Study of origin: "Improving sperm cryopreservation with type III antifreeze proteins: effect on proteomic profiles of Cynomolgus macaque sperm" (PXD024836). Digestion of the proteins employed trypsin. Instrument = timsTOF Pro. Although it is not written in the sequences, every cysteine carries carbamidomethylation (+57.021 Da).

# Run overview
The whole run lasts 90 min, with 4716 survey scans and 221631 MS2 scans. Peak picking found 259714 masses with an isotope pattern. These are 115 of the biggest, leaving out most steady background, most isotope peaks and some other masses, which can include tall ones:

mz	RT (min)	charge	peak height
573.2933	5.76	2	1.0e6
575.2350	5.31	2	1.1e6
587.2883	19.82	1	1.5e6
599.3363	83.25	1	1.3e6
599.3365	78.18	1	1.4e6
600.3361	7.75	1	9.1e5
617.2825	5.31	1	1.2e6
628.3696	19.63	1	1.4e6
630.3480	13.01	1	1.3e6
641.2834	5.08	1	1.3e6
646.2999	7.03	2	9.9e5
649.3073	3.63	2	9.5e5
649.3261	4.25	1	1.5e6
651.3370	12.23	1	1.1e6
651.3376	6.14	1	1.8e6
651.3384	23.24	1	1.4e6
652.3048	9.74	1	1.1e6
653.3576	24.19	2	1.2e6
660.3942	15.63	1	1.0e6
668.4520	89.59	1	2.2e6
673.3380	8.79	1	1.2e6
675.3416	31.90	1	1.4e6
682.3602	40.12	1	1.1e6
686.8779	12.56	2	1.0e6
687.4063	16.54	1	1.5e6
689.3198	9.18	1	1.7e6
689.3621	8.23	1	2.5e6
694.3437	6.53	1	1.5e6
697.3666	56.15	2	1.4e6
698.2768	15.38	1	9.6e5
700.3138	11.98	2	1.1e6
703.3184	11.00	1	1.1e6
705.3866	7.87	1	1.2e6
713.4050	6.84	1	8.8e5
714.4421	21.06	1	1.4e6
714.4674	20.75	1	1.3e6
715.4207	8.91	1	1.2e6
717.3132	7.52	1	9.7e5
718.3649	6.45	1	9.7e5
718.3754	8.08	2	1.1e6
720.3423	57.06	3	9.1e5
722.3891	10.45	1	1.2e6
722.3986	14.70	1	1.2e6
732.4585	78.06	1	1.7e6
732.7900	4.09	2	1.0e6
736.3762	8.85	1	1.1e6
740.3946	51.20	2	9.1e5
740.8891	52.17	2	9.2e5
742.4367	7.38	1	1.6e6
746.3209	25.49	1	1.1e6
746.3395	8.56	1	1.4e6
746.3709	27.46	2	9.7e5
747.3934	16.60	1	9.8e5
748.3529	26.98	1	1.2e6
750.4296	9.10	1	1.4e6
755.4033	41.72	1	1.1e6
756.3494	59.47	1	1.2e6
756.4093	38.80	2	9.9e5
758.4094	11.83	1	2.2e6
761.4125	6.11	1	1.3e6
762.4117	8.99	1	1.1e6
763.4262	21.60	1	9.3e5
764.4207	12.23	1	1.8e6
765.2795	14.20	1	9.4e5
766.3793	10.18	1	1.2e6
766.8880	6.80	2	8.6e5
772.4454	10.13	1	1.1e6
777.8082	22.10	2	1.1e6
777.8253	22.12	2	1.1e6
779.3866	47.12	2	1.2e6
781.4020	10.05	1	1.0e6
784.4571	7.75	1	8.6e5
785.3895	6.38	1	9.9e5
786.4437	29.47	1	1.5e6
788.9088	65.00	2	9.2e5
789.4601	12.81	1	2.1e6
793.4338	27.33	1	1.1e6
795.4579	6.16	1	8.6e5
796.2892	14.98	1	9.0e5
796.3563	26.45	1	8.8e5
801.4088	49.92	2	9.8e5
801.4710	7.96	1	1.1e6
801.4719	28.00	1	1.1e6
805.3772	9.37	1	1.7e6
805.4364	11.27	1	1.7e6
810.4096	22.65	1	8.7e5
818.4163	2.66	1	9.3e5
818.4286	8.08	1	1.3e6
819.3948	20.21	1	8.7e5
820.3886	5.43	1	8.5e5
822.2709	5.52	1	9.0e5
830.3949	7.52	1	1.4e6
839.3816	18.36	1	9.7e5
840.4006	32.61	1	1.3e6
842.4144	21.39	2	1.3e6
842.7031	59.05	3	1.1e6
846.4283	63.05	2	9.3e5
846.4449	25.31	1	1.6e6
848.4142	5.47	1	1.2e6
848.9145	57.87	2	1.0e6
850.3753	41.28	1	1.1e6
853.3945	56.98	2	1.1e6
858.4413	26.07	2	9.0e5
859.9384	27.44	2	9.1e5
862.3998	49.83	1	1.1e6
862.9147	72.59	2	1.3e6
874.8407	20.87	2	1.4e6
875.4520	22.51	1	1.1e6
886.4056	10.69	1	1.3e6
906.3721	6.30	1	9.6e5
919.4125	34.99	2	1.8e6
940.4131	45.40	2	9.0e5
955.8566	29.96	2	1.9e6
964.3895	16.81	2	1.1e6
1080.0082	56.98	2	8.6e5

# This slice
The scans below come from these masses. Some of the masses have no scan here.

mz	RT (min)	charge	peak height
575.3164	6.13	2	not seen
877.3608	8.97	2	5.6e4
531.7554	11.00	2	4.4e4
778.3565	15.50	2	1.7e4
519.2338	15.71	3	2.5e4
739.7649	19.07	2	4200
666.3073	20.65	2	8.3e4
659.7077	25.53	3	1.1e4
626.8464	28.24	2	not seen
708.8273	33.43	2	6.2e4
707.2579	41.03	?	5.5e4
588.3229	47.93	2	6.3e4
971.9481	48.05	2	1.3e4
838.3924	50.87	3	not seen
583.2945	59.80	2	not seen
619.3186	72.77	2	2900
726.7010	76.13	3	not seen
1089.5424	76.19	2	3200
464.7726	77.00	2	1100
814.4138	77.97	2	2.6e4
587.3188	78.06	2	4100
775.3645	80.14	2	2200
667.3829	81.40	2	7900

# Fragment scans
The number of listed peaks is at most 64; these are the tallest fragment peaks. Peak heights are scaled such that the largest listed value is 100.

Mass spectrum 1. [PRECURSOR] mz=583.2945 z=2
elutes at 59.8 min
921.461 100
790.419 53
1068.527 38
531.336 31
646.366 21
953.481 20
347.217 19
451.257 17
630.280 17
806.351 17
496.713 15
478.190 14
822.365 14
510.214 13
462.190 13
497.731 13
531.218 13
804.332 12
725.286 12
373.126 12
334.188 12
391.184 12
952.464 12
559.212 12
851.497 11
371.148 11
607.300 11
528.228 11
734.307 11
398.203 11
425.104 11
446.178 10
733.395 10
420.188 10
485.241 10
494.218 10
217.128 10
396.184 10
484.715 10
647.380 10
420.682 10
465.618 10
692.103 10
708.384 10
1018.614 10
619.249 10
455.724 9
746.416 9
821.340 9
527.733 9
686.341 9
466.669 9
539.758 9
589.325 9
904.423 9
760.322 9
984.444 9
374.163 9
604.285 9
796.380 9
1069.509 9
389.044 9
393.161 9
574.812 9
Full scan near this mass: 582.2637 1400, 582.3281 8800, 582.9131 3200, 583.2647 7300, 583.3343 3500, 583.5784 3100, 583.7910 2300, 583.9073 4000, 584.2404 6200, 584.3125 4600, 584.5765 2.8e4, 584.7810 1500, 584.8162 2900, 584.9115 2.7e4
Plausible peptides:
* PFMGSDVSVVK, probability 0.99
Fragment matches:
- y5, 531.34
- y6 +D, 646.37
- y7 +S, 733.40
- y8 +G, 790.42
- y9 +M, 921.46
- y10 +F, 1068.53
- b7, 734.31
- b8 +S, 821.34
- y9-NH3, 904.42
- a2, 217.13

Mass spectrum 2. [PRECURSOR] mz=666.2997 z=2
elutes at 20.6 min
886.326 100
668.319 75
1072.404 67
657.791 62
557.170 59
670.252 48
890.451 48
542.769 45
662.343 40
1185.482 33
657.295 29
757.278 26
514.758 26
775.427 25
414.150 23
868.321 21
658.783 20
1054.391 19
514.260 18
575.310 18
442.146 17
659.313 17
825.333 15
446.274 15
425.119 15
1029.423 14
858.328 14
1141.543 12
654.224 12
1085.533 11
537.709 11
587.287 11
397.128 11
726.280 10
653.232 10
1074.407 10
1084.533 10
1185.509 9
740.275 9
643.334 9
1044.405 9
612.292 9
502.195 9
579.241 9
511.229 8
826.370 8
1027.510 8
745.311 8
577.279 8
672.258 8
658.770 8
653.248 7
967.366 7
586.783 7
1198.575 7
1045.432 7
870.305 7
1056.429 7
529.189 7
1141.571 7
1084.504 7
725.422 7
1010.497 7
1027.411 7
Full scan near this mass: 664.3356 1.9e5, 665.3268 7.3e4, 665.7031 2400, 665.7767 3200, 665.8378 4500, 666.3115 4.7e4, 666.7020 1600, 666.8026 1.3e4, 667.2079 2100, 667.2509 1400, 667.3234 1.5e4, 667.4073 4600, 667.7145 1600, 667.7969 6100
Plausible peptides:
* CSGHDLSEWLK, probability 0.99
Fragment matches:
- y3 +WLK, 446.27
- y4 +E, 575.31
- y5 +S, 662.34
- y6 +L, 775.43
- y7 +D, 890.45
- y8 +H, 1027.51
- y8++, 514.26
- y9 +G, 1084.53
- y9++, 542.77
- b4, 442.15
- b5 +D, 557.17
- b6 +L, 670.25
- b7 +S, 757.28
- b8 +E, 886.33
- b9 +W, 1072.40
- b10 +L, 1185.48
- y10-H2O++, 577.28
- b8-H2O, 868.32
- b9-H2O, 1054.39
- a4, 414.15
- a8, 858.33
- a9, 1044.41
- precursor-H2O++, 657.30
- precursor-NH3++, 657.79
- y9 isotope, 1085.53

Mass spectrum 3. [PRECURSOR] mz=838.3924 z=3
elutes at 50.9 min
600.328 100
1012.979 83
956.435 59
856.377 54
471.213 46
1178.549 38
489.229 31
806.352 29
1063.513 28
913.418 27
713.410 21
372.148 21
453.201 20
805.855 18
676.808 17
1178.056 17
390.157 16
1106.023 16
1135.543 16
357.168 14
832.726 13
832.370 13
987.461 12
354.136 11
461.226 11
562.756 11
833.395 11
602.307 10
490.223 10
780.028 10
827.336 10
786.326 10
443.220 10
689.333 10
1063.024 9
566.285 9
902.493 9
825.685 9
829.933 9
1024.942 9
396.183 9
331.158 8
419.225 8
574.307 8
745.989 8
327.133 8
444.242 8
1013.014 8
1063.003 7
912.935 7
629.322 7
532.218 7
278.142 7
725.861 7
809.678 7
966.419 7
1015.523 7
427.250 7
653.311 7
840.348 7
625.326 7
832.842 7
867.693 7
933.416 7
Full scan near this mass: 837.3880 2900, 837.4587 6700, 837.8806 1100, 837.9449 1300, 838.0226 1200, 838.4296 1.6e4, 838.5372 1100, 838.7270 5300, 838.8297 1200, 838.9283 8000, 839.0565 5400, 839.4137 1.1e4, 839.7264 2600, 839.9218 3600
Plausible peptides:
* SASGSVISLTGSNPMHDASMWHLK, probability 0.90
Fragment matches:
- y8, 987.46
- y9++ +H, 562.76
- y11++ +PM, 676.81
- y14++ +GSN, 805.86
- y15++ +T, 856.38
- y17++ +SL, 956.44
- y18++ +I, 1012.98
- y20++ +SV, 1106.02
- y22++ +SG, 1178.06
- b5, 390.16
- b6 +V, 489.23
- b7 +I, 602.31
- b8 +S, 689.33
- b5-H2O, 372.15
- b6-H2O, 471.21
- precursor-NH3+++, 832.73
- int SGSV, 331.16
- y14++ isotope, 806.35
- y22++ isotope, 1178.55

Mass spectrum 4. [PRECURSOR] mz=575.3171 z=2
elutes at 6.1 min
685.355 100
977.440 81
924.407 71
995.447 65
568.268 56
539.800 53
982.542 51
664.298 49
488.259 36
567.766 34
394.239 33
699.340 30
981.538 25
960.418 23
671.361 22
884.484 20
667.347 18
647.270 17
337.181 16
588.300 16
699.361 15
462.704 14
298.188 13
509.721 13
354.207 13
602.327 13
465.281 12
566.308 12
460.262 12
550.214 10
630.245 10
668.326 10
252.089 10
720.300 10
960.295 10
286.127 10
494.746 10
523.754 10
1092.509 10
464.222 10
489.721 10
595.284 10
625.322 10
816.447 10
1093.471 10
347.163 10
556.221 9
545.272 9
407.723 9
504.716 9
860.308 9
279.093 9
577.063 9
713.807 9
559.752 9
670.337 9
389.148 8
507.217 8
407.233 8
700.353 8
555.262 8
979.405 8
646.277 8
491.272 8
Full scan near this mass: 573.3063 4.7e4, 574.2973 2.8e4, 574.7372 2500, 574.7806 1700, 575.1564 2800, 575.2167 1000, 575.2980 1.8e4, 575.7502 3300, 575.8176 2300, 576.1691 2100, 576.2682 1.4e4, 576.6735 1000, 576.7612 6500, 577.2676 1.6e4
Plausible peptides:
* APPAKPPSTQR, probability 0.99
Fragment matches:
- y5, 588.30
- y6 +P, 685.36
- y7++ +K, 407.23
- y8 +A, 884.48
- y9 +P, 981.54
- y9++, 491.27
- y10++ +P, 539.80
- b4, 337.18
- b5 +K, 465.28
- b10++, 488.26
- y6-H2O, 667.35
- y6-NH3, 668.33
- precursor-H2O++, 566.31
- int PPAK, 394.24

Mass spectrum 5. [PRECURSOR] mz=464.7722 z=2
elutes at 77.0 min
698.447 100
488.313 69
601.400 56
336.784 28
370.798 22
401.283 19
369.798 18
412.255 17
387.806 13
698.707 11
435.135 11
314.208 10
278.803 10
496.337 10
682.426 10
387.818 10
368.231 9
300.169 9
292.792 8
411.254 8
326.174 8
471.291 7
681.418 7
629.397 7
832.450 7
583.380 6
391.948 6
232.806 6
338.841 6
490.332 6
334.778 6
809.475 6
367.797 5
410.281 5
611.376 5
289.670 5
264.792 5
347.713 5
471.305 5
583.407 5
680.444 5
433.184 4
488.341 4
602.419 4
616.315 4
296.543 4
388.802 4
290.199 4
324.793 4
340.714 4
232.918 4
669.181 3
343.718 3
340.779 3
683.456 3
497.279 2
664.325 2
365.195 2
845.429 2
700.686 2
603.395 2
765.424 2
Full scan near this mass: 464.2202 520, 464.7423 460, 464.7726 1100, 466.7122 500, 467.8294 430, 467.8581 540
Plausible peptides:
* ETPLSLLR, probability 0.95
Fragment matches:
- y3 +LLR, 401.28
- y4 +S, 488.31
- y5 +L, 601.40
- y6 +P, 698.45
- y4-NH3, 471.29
- y6-H2O, 680.44
- y6-NH3, 681.42
- int LSL, 314.21

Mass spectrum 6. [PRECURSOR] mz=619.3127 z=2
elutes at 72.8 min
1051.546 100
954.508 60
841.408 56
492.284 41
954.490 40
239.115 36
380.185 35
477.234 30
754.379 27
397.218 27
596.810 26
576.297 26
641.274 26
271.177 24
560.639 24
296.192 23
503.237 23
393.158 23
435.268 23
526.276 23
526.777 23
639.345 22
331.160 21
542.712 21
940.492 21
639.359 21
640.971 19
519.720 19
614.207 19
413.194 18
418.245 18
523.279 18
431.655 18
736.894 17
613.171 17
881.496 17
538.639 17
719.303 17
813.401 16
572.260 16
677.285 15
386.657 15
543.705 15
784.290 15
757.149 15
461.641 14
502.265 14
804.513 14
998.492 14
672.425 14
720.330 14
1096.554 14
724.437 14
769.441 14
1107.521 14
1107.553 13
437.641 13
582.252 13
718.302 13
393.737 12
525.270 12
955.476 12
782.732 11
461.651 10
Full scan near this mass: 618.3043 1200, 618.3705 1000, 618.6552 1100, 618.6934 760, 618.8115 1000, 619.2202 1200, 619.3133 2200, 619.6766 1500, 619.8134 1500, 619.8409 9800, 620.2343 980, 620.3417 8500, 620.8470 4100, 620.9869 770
Plausible peptides:
* WPLSDFGFLR, probability 0.99
Fragment matches:
- y3 +FLR, 435.27
- y4 +G, 492.28
- y5 +F, 639.36
- y6 +D, 754.38
- y7 +S, 841.41
- y8 +L, 954.49
- y9 +P, 1051.55
- y9++, 526.28
- b3 +WPL, 397.22
- y2-NH3, 271.18
- y3-NH3, 418.25
- y9++ isotope, 526.78

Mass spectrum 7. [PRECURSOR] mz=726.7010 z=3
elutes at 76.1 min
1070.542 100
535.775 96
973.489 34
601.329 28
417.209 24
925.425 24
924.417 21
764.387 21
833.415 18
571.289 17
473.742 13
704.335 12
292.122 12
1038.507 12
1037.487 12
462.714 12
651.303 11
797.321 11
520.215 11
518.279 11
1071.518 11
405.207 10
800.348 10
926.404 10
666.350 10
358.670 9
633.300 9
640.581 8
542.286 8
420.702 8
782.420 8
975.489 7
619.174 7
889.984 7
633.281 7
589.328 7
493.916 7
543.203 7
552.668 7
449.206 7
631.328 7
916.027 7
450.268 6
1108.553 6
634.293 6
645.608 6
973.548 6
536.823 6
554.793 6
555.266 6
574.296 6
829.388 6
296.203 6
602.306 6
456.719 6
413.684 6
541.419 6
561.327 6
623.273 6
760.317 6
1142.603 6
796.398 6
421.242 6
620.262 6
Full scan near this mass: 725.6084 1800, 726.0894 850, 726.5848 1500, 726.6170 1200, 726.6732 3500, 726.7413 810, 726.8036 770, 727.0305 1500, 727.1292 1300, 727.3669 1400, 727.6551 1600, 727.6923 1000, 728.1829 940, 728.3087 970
Plausible peptides:
* YQLPVYCLAPPINMIEEK, probability 0.90
Fragment matches:
- y4, 518.28
- y8, 973.49
- y9 +P, 1070.54
- y9++, 535.78
- y10++ +A, 571.29
- b2 +YQ, 292.12
- b3 +L, 405.21
- b5 +PV, 601.33
- b6 +Y, 764.39
- b7 +C, 924.42
- b8 +L, 1037.49
- b9 +A, 1108.55
- int PVYC, 520.22
- int PVYCL, 633.30
- int PVYCLA, 704.34
- b7 isotope, 925.43

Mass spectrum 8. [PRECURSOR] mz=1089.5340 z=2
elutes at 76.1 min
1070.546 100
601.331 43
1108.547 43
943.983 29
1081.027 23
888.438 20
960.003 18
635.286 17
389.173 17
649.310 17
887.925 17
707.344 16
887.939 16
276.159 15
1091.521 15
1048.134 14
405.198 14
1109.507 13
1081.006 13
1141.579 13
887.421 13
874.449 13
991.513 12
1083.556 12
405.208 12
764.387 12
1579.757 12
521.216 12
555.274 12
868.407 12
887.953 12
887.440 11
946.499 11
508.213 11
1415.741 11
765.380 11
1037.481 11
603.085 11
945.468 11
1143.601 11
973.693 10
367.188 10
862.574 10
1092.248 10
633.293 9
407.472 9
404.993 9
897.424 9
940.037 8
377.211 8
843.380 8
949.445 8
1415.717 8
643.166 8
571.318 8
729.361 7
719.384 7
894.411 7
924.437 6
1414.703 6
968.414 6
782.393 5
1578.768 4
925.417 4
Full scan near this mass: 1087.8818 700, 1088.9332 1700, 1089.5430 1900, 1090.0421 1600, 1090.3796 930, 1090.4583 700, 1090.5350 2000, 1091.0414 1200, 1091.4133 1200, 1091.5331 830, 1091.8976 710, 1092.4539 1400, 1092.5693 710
Same neutral mass as scan 7, at another charge and at about the same time. Recurring here: that scan's b3, b5, b6, b7, b9 and y9.
Plausible peptides:
* YQLPVYCLAPPINMIEEK, probability 0.99
Fragment matches:
- y2 +EK, 276.16
- y3 +E, 405.20
- y5 +MI, 649.31
- y9, 1070.55
- y10 +A, 1141.58
- y12 +CL, 1414.70
- y15++ +PVY, 887.44
- y16++ +L, 943.98
- b3 +YQL, 405.21
- b5 +PV, 601.33
- b6 +Y, 764.39
- b7 +C, 924.44
- b9 +LA, 1108.55
- b12 +PPI, 1415.74
- b9-NH3, 1091.52
- a3, 377.21
- precursor-NH3++, 1081.03
- y15++ isotope, 887.94
- y15++ 2nd isotope, 888.44
- y12 isotope, 1415.72

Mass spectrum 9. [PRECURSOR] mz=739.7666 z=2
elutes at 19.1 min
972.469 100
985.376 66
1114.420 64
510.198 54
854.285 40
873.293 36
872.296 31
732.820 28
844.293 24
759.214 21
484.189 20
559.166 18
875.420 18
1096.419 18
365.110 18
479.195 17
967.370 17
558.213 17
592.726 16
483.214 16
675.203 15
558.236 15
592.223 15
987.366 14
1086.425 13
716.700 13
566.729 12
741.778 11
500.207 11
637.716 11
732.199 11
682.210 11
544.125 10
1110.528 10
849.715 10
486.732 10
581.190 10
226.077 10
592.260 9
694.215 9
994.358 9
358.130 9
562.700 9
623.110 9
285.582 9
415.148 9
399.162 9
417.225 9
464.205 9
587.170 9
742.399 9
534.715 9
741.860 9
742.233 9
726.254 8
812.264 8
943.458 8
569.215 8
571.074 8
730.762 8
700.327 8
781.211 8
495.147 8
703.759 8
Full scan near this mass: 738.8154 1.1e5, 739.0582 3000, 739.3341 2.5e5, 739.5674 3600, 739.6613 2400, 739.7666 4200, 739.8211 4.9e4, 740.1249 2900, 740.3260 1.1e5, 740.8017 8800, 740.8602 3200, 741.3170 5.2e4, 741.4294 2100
Plausible peptides:
* ECCHGDLLECAD, probability 0.80
* anything else, probability 0.20
Fragment matches:
- y3 +CAD, 365.11
- b4, 587.17
- b6 +GD, 759.21
- b7 +L, 872.30
- b8 +L, 985.38
- b9 +E, 1114.42
- b7-H2O, 854.29
- b8-H2O, 967.37
- b8-H2O++, 484.19
- b9-H2O, 1096.42
- a9, 1086.43
- precursor-H2O++, 730.76

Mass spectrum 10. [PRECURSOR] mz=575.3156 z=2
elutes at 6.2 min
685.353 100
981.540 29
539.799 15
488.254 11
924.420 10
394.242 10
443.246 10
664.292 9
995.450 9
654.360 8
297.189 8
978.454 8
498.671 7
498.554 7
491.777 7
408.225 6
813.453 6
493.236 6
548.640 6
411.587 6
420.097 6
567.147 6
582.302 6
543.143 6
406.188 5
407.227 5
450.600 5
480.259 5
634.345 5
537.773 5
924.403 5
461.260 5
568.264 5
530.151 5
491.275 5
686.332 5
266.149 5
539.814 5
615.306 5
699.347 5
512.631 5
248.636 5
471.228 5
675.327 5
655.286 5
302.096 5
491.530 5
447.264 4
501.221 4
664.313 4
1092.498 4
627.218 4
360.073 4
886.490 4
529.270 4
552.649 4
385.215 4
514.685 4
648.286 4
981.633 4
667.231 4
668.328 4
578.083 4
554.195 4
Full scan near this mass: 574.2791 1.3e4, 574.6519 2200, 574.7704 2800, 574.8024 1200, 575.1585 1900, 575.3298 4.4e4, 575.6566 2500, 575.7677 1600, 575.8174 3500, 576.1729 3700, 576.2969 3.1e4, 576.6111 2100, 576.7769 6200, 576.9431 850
The same precursor as scan 4 and at about the same time. Shared peaks include scan 4's y6, y7++, y9, y9++ and y10++.
Plausible peptides:
* APPAKPPSTQR, probability 0.99
Fragment matches:
- y6, 685.35
- y7 +K, 813.45
- y7++, 407.23
- y9 +PA, 981.54
- y9++, 491.28
- y10++ +P, 539.80
- b3 +APP, 266.15
- y6-NH3, 668.33
- b5-H2O, 447.26
- int PAK, 297.19
- int PPAK, 394.24

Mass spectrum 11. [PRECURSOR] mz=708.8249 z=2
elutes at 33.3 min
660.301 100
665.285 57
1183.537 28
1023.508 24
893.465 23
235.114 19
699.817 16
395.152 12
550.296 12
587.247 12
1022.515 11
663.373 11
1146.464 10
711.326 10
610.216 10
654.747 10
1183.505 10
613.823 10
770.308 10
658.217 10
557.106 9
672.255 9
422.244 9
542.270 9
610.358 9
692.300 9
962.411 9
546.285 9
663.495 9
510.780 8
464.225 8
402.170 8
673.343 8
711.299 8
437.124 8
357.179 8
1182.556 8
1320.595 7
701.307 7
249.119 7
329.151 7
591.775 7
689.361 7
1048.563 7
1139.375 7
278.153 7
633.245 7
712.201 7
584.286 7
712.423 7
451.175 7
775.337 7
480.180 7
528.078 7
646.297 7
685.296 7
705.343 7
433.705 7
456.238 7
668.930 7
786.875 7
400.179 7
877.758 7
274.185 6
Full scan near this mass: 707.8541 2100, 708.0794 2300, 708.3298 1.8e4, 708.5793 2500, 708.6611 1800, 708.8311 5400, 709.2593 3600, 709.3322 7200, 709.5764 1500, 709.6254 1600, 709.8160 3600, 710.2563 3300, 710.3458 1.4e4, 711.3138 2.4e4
Plausible peptides:
* PHCETEIFEVR, probability 0.99
Fragment matches:
- y2 +VR, 274.19
- y4 +FE, 550.30
- y5 +I, 663.37
- y7 +TE, 893.47
- y8 +E, 1022.52
- y9 +C, 1182.56
- y9++, 591.78
- y10++ +H, 660.30
- b2 +PH, 235.11
- b3 +C, 395.15
- precursor-H2O++, 699.82

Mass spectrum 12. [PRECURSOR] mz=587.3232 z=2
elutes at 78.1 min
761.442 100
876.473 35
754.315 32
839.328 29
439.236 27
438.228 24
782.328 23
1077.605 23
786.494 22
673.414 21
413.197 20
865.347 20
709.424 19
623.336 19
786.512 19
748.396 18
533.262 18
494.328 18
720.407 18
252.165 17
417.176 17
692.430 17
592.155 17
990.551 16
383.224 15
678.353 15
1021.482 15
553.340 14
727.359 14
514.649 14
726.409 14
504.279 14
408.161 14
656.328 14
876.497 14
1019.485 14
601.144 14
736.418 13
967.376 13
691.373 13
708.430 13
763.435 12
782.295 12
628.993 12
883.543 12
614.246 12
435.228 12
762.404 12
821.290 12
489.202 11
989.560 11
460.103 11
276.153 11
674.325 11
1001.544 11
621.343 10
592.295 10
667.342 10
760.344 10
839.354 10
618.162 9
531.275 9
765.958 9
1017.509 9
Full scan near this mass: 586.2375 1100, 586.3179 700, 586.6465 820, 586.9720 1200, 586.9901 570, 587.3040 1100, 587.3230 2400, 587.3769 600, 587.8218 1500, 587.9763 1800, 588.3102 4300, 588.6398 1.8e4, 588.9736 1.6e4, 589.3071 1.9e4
Plausible peptides:
* PSLDPLLSGFK, probability 0.99
Fragment matches:
- y4, 438.23
- y7 +PLL, 761.44
- y8 +D, 876.47
- y9 +L, 989.56
- b4, 413.20
- b6 +PL, 623.34
- b7 +L, 736.42

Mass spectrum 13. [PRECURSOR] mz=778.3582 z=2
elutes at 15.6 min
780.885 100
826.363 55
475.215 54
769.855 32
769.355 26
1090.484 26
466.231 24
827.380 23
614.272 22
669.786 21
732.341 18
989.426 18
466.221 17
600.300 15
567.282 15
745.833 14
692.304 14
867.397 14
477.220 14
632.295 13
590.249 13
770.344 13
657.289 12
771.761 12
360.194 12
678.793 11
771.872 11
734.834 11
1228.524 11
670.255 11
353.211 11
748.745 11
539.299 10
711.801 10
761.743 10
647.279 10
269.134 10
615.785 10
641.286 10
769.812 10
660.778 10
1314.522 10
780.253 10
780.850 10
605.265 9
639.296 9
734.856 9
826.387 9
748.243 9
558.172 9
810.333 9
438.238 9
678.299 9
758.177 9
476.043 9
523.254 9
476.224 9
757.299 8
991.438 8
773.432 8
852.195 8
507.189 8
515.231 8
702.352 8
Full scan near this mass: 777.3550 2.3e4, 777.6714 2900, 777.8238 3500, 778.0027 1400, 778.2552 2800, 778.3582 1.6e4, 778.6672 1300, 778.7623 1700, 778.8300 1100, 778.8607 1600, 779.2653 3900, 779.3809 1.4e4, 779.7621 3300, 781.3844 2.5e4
Plausible peptides:
* SIQHTYHVDANDR, probability 0.99
Fragment matches:
- y4, 475.22
- y5 +D, 590.25
- y7 +HV, 826.39
- y8 +Y, 989.43
- y9 +T, 1090.48
- y10++ +H, 614.27
- y11++ +Q, 678.30
- y12++ +I, 734.86
- b4, 466.23
- b5 +T, 567.28
- b7 +YH, 867.40
- y10-H2O++, 605.27
- y11-NH3++, 669.79
- a4, 438.24
- precursor-H2O++, 769.36
- precursor-NH3++, 769.86

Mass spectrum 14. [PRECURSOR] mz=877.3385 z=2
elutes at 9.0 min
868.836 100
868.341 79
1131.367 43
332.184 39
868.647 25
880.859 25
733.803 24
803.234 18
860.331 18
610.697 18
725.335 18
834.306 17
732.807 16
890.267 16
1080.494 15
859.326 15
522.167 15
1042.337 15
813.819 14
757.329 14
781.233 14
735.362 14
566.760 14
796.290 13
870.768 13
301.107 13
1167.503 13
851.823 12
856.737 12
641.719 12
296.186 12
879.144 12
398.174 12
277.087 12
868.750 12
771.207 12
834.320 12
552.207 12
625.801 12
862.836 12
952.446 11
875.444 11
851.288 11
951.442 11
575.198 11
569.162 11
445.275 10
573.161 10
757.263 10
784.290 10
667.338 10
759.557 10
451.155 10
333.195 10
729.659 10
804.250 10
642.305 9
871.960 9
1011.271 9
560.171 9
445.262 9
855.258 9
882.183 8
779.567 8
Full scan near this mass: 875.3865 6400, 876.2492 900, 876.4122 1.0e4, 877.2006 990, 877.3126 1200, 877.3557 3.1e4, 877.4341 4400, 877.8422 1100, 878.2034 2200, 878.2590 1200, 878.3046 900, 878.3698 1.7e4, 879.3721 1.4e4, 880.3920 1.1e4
Plausible peptides:
* ECCHSESSTACLNAK, probability 0.75
* anything else, probability 0.25
Fragment matches:
- y3 +NAK, 332.18
- y4 +L, 445.28
- y9, 951.44
- y10 +E, 1080.49
- y11 +S, 1167.50
- y13++ +CH, 732.81
- b6, 803.23
- b7 +S, 890.27
- b10++ +STA, 575.20
- b4-H2O, 569.16
- b10-H2O, 1131.37
- precursor-H2O++, 868.34
- precursor-NH3++, 868.84
- y9 isotope, 952.45

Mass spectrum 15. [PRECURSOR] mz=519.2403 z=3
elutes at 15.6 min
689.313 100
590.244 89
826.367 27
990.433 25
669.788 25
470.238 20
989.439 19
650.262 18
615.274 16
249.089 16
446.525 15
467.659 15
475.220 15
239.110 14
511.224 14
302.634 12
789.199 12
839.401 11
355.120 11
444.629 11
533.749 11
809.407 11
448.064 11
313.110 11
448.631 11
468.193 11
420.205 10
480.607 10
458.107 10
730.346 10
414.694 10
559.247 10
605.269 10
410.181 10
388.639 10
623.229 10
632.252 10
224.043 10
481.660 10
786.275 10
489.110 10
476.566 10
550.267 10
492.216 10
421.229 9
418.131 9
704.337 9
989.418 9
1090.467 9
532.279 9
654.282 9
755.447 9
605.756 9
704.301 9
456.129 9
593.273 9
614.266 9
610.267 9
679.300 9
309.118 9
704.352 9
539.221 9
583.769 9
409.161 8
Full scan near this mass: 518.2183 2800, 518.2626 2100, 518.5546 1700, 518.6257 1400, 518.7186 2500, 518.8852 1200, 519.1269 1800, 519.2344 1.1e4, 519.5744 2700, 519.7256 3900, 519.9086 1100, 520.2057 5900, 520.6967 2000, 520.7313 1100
The same neutral mass as scan 13, in a different charge state and at about the same time. Shared peaks include that scan's y4, y5, y8, y9 and y10++.
Plausible peptides:
* SIQHTYHVDANDR, probability 0.90
Fragment matches:
- y4, 475.22
- y5 +D, 590.24
- y6 +V, 689.31
- y7 +H, 826.37
- y8 +Y, 989.44
- y9 +T, 1090.47
- y10++ +H, 614.27
- b6, 730.35
- y10-H2O++, 605.27
- y10-NH3++, 605.76
- y11-NH3++, 669.79
- b5-NH3, 550.27

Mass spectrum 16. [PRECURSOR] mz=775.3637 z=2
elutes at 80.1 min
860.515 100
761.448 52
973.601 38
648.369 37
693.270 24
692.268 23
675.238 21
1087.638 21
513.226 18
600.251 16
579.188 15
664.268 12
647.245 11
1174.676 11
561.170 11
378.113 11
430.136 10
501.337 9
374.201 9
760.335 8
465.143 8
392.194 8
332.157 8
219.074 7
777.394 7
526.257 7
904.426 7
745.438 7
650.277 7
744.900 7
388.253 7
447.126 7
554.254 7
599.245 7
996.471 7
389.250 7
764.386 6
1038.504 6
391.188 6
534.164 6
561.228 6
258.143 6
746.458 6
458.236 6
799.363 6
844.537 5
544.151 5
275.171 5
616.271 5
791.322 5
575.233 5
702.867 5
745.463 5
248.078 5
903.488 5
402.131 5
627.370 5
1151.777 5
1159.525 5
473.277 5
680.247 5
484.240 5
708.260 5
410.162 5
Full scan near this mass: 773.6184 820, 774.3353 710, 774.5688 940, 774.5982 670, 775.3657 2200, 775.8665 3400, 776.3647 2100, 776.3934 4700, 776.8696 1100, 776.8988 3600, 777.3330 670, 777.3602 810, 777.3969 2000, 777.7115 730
Plausible peptides:
* NYLYPIWSPYAY, probability 0.85
* anything else, probability 0.15
Fragment matches:
- y4, 513.23
- y5 +S, 600.25
- y8 +PIW, 996.47
- y9 +Y, 1159.53
- b3 +NYL, 391.19
- b4 +Y, 554.25
- b6 +PI, 764.39
- a4, 526.26

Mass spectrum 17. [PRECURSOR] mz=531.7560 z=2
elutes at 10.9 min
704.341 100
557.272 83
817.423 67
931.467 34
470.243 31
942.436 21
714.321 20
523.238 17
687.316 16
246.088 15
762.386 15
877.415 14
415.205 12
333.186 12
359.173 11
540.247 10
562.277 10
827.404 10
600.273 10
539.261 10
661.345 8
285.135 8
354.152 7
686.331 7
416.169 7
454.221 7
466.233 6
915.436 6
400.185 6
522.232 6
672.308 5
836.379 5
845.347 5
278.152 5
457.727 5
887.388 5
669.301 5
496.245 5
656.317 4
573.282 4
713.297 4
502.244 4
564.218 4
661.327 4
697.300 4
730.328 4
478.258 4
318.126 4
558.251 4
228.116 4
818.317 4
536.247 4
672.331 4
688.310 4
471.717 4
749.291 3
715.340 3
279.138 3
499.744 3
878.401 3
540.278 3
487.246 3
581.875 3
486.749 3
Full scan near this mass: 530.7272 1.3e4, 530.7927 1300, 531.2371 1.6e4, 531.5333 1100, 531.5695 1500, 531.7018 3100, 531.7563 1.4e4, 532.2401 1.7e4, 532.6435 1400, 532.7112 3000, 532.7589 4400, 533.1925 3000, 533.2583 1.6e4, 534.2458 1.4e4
Plausible peptides:
* MNLFSHGTR, probability 0.99
Fragment matches:
- y3 +GTR, 333.19
- y4 +H, 470.24
- y5 +S, 557.27
- y5++, 279.14
- y6 +F, 704.34
- y7 +L, 817.42
- y8 +N, 931.47
- y8++, 466.23
- b2 +MN, 246.09
- b3 +L, 359.17
- b6 +FSH, 730.33
- y5-H2O, 539.26
- y5-NH3, 540.25
- y6-H2O, 686.33
- y6-NH3, 687.32
- y8-NH3++, 457.73
- b6-NH3, 713.30
- precursor-NH3++, 523.24

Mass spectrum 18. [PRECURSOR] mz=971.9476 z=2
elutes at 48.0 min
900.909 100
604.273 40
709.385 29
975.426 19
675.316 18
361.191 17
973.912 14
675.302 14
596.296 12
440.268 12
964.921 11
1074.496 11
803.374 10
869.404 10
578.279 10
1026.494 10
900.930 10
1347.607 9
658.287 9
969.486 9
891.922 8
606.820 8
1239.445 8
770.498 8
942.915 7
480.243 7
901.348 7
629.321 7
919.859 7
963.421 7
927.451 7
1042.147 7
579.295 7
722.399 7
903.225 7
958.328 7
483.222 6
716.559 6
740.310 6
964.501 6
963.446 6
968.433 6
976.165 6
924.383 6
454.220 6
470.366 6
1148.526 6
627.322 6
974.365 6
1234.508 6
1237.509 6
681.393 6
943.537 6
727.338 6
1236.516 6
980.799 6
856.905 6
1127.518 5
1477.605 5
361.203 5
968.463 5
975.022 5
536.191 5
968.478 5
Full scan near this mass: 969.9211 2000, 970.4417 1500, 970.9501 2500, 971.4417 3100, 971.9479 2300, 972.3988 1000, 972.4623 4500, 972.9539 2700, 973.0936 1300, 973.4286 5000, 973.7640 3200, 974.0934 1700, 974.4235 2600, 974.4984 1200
Plausible peptides:
* AAPGGLELCVGDQAQDWR, probability 0.99
Fragment matches:
- y2 +WR, 361.20
- y4 +QD, 604.27
- y5 +A, 675.32
- y6 +Q, 803.37
- y8 +GD, 975.43
- y9 +V, 1074.50
- y10 +C, 1234.51
- y11 +L, 1347.61
- y16++, 900.93
- b7, 596.30
- b8 +L, 709.39
- b9 +C, 869.40
- b10 +V, 968.48
- y5-NH3, 658.29
- y16-H2O++, 891.92
- y17-H2O++, 927.45
- b7-H2O, 578.28
- a8, 681.39
- precursor-NH3++, 963.45

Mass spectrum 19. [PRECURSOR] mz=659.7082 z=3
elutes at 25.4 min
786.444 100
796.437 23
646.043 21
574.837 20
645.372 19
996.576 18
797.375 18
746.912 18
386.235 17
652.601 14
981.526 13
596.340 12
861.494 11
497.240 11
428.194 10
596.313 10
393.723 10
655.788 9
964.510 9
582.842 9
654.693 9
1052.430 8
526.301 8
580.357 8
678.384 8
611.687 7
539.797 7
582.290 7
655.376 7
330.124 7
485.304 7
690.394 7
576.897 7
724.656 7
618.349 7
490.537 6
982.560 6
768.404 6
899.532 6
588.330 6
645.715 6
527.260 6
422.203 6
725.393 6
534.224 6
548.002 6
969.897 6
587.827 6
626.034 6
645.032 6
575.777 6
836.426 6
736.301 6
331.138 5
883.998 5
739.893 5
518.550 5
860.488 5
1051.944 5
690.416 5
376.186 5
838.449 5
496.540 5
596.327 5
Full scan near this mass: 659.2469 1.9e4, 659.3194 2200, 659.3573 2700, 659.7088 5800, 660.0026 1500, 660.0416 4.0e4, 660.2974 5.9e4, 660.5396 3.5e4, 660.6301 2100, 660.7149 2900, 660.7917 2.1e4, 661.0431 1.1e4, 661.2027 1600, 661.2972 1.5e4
Plausible peptides:
* TLK(carb)VHSSGKPIPACVVLK, probability 0.20
* (carb)-TLKVHSSGKPIPACVVLK, probability 0.15
* anything else, probability 0.65
Fragment matches (top candidate):
- y5, 618.35
- y7 +PA, 786.44
- y7++, 393.72
- y8 +I, 899.53
- y9 +P, 996.58
- y13++, 678.38
- y14++ +H, 746.91
- y16+++ +K(carb)V, 588.33
- b3 +TLK(carb), 386.24
- b4 +V, 485.30
- b7 +HSS, 796.44
- b9 +GK, 981.53
- b10++ +P, 539.80
- b11++ +I, 596.34
- y11-NH3++, 582.84
- b8-NH3, 836.43
- b9-NH3, 964.51
- b11-NH3++, 587.83
- int ACV, 331.14
- int PACV, 428.19
- int PACVV, 527.26

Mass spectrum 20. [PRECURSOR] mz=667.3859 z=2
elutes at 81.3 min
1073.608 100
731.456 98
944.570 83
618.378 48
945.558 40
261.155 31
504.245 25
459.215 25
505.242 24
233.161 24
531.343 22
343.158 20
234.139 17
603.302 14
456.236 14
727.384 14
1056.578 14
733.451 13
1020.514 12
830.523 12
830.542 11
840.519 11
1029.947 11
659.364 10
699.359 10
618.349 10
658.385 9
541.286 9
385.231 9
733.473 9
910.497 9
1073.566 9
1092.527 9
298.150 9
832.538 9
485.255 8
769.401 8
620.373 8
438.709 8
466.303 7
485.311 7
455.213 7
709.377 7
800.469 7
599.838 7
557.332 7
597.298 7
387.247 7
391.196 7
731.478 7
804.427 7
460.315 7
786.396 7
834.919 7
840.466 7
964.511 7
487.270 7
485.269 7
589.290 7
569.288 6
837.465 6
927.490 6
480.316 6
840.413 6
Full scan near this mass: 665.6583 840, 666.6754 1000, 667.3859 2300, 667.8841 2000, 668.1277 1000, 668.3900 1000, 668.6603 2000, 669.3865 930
Plausible peptides:
* FLENVISALLSK, probability 0.99
Fragment matches:
- y2 +SK, 234.14
- y4 +LL, 460.32
- y5 +A, 531.34
- y6 +S, 618.38
- y7 +I, 731.46
- y8 +V, 830.54
- y9 +N, 944.57
- y10 +E, 1073.61
- b2 +FL, 261.16
- b4 +EN, 504.25
- b5 +V, 603.30
- y10-NH3, 1056.58
- b6-NH3, 699.36
- b7-NH3, 786.40
- a2, 233.16
- precursor-H2O++, 658.39
- int ENV, 343.16

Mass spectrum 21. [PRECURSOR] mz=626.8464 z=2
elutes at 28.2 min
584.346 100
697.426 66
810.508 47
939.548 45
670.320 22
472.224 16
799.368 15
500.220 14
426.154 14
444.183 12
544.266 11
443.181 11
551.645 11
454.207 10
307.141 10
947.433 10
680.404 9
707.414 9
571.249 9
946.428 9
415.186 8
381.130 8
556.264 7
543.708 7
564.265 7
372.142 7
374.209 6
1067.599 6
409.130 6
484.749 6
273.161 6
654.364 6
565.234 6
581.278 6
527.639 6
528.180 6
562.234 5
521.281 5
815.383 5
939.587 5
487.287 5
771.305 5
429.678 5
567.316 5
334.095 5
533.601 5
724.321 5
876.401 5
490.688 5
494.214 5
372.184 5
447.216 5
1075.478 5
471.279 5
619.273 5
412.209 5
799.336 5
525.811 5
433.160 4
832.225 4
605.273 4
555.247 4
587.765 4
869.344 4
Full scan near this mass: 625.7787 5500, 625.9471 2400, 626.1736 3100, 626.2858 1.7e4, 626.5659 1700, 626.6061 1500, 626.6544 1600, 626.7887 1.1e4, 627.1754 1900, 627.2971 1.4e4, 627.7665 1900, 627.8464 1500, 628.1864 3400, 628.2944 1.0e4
Plausible peptides:
* ANQEILPIAQR, probability 0.99
Fragment matches:
- y3 +AQR, 374.21
- y4 +I, 487.29
- y5 +P, 584.35
- y6 +L, 697.43
- y7 +I, 810.51
- y8 +E, 939.55
- y9 +Q, 1067.60
- b4, 443.18
- b5 +I, 556.26
- y5-NH3, 567.32
- y6-NH3, 680.40
- b4-NH3, 426.15
- a4, 415.19

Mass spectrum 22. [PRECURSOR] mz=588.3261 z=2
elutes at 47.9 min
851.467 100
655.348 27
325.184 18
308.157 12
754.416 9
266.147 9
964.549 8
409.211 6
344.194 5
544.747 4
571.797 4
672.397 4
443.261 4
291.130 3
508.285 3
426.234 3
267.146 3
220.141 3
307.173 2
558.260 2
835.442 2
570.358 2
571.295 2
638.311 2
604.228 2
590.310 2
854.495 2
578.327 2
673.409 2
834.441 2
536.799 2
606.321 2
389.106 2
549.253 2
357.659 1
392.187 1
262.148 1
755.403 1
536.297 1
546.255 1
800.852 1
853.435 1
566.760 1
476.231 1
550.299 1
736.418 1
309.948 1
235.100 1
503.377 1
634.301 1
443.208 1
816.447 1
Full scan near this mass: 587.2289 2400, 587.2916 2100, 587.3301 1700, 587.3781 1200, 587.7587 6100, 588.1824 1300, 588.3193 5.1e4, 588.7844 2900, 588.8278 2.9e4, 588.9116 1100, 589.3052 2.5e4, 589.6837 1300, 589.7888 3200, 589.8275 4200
Plausible peptides:
* NPLPVFVYAR, probability 0.99
Fragment matches:
- y3 +YAR, 409.21
- y4 +V, 508.29
- y5 +F, 655.35
- y6 +V, 754.42
- y7 +P, 851.47
- y7++, 426.23
- y8 +L, 964.55
- b3 +NPL, 325.18
- y3-NH3, 392.19
- y7-NH3, 834.44
- b3-H2O, 307.17
- b3-NH3, 308.16
- int PVF, 344.19
- int PVFV, 443.26
- int PVFVY, 606.32

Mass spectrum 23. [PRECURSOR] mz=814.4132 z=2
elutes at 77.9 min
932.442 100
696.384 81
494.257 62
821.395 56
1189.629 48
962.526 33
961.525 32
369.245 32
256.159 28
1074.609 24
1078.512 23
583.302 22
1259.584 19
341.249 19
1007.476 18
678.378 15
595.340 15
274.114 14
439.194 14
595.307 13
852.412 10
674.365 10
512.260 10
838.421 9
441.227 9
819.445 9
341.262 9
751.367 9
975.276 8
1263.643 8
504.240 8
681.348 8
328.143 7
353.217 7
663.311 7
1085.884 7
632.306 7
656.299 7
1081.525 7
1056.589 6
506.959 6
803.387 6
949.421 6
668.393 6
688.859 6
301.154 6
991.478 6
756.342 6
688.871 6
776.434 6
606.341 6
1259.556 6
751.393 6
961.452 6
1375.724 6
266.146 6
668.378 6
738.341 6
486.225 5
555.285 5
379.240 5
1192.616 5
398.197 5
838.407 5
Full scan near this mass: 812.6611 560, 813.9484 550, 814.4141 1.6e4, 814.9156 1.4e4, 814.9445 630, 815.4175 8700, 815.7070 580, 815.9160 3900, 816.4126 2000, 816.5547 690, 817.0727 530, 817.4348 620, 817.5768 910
Plausible peptides:
* LAALPETPPAIDWAY, probability 0.99
Fragment matches:
- y3 +WAY, 439.19
- y6 +AID, 738.34
- y8 +PP, 932.44
- y11 +PET, 1259.58
- b3 +LAA, 256.16
- b4 +L, 369.25
- b6 +PE, 595.34
- b7 +T, 696.38
- b10 +PPA, 961.53
- b11 +I, 1074.61
- b12 +D, 1189.63
- b13 +W, 1375.72
- b7-H2O, 678.38
- b11-H2O, 1056.59
- a4, 341.25
- a7, 668.39
- int PPA, 266.15
- int AALP, 353.22
- int LPET, 441.23
- int PPAID, 494.26
- b10 isotope, 962.53

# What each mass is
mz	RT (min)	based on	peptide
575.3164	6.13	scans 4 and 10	APPAKPPSTQR
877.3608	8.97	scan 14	ECCHSESSTACLNAK (uncertain)
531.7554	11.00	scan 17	MNLFSHGTR
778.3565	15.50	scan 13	SIQHTYHVDANDR
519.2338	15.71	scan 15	SIQHTYHVDANDR
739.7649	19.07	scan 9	ECCHGDLLECAD (uncertain)
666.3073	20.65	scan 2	CSGHDLSEWLK
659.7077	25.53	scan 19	TLK(carb)VHSSGKPIPACVVLK (only a guess)
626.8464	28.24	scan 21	ANQEILPIAQR
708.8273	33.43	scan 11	PHCETEIFEVR
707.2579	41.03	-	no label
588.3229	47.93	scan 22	NPLPVFVYAR
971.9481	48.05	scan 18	AAPGGLELCVGDQAQDWR
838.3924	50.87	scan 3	SASGSVISLTGSNPMHDASMWHLK
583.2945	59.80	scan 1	PFMGSDVSVVK
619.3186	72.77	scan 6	WPLSDFGFLR
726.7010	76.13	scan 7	YQLPVYCLAPPINMIEEK
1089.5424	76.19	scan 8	YQLPVYCLAPPINMIEEK
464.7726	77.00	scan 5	ETPLSLLR
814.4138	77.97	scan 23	LAALPETPPAIDWAY
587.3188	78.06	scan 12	PSLDPLLSGFK
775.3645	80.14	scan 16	NYLYPIWSPYAY
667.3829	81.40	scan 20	FLENVISALLSK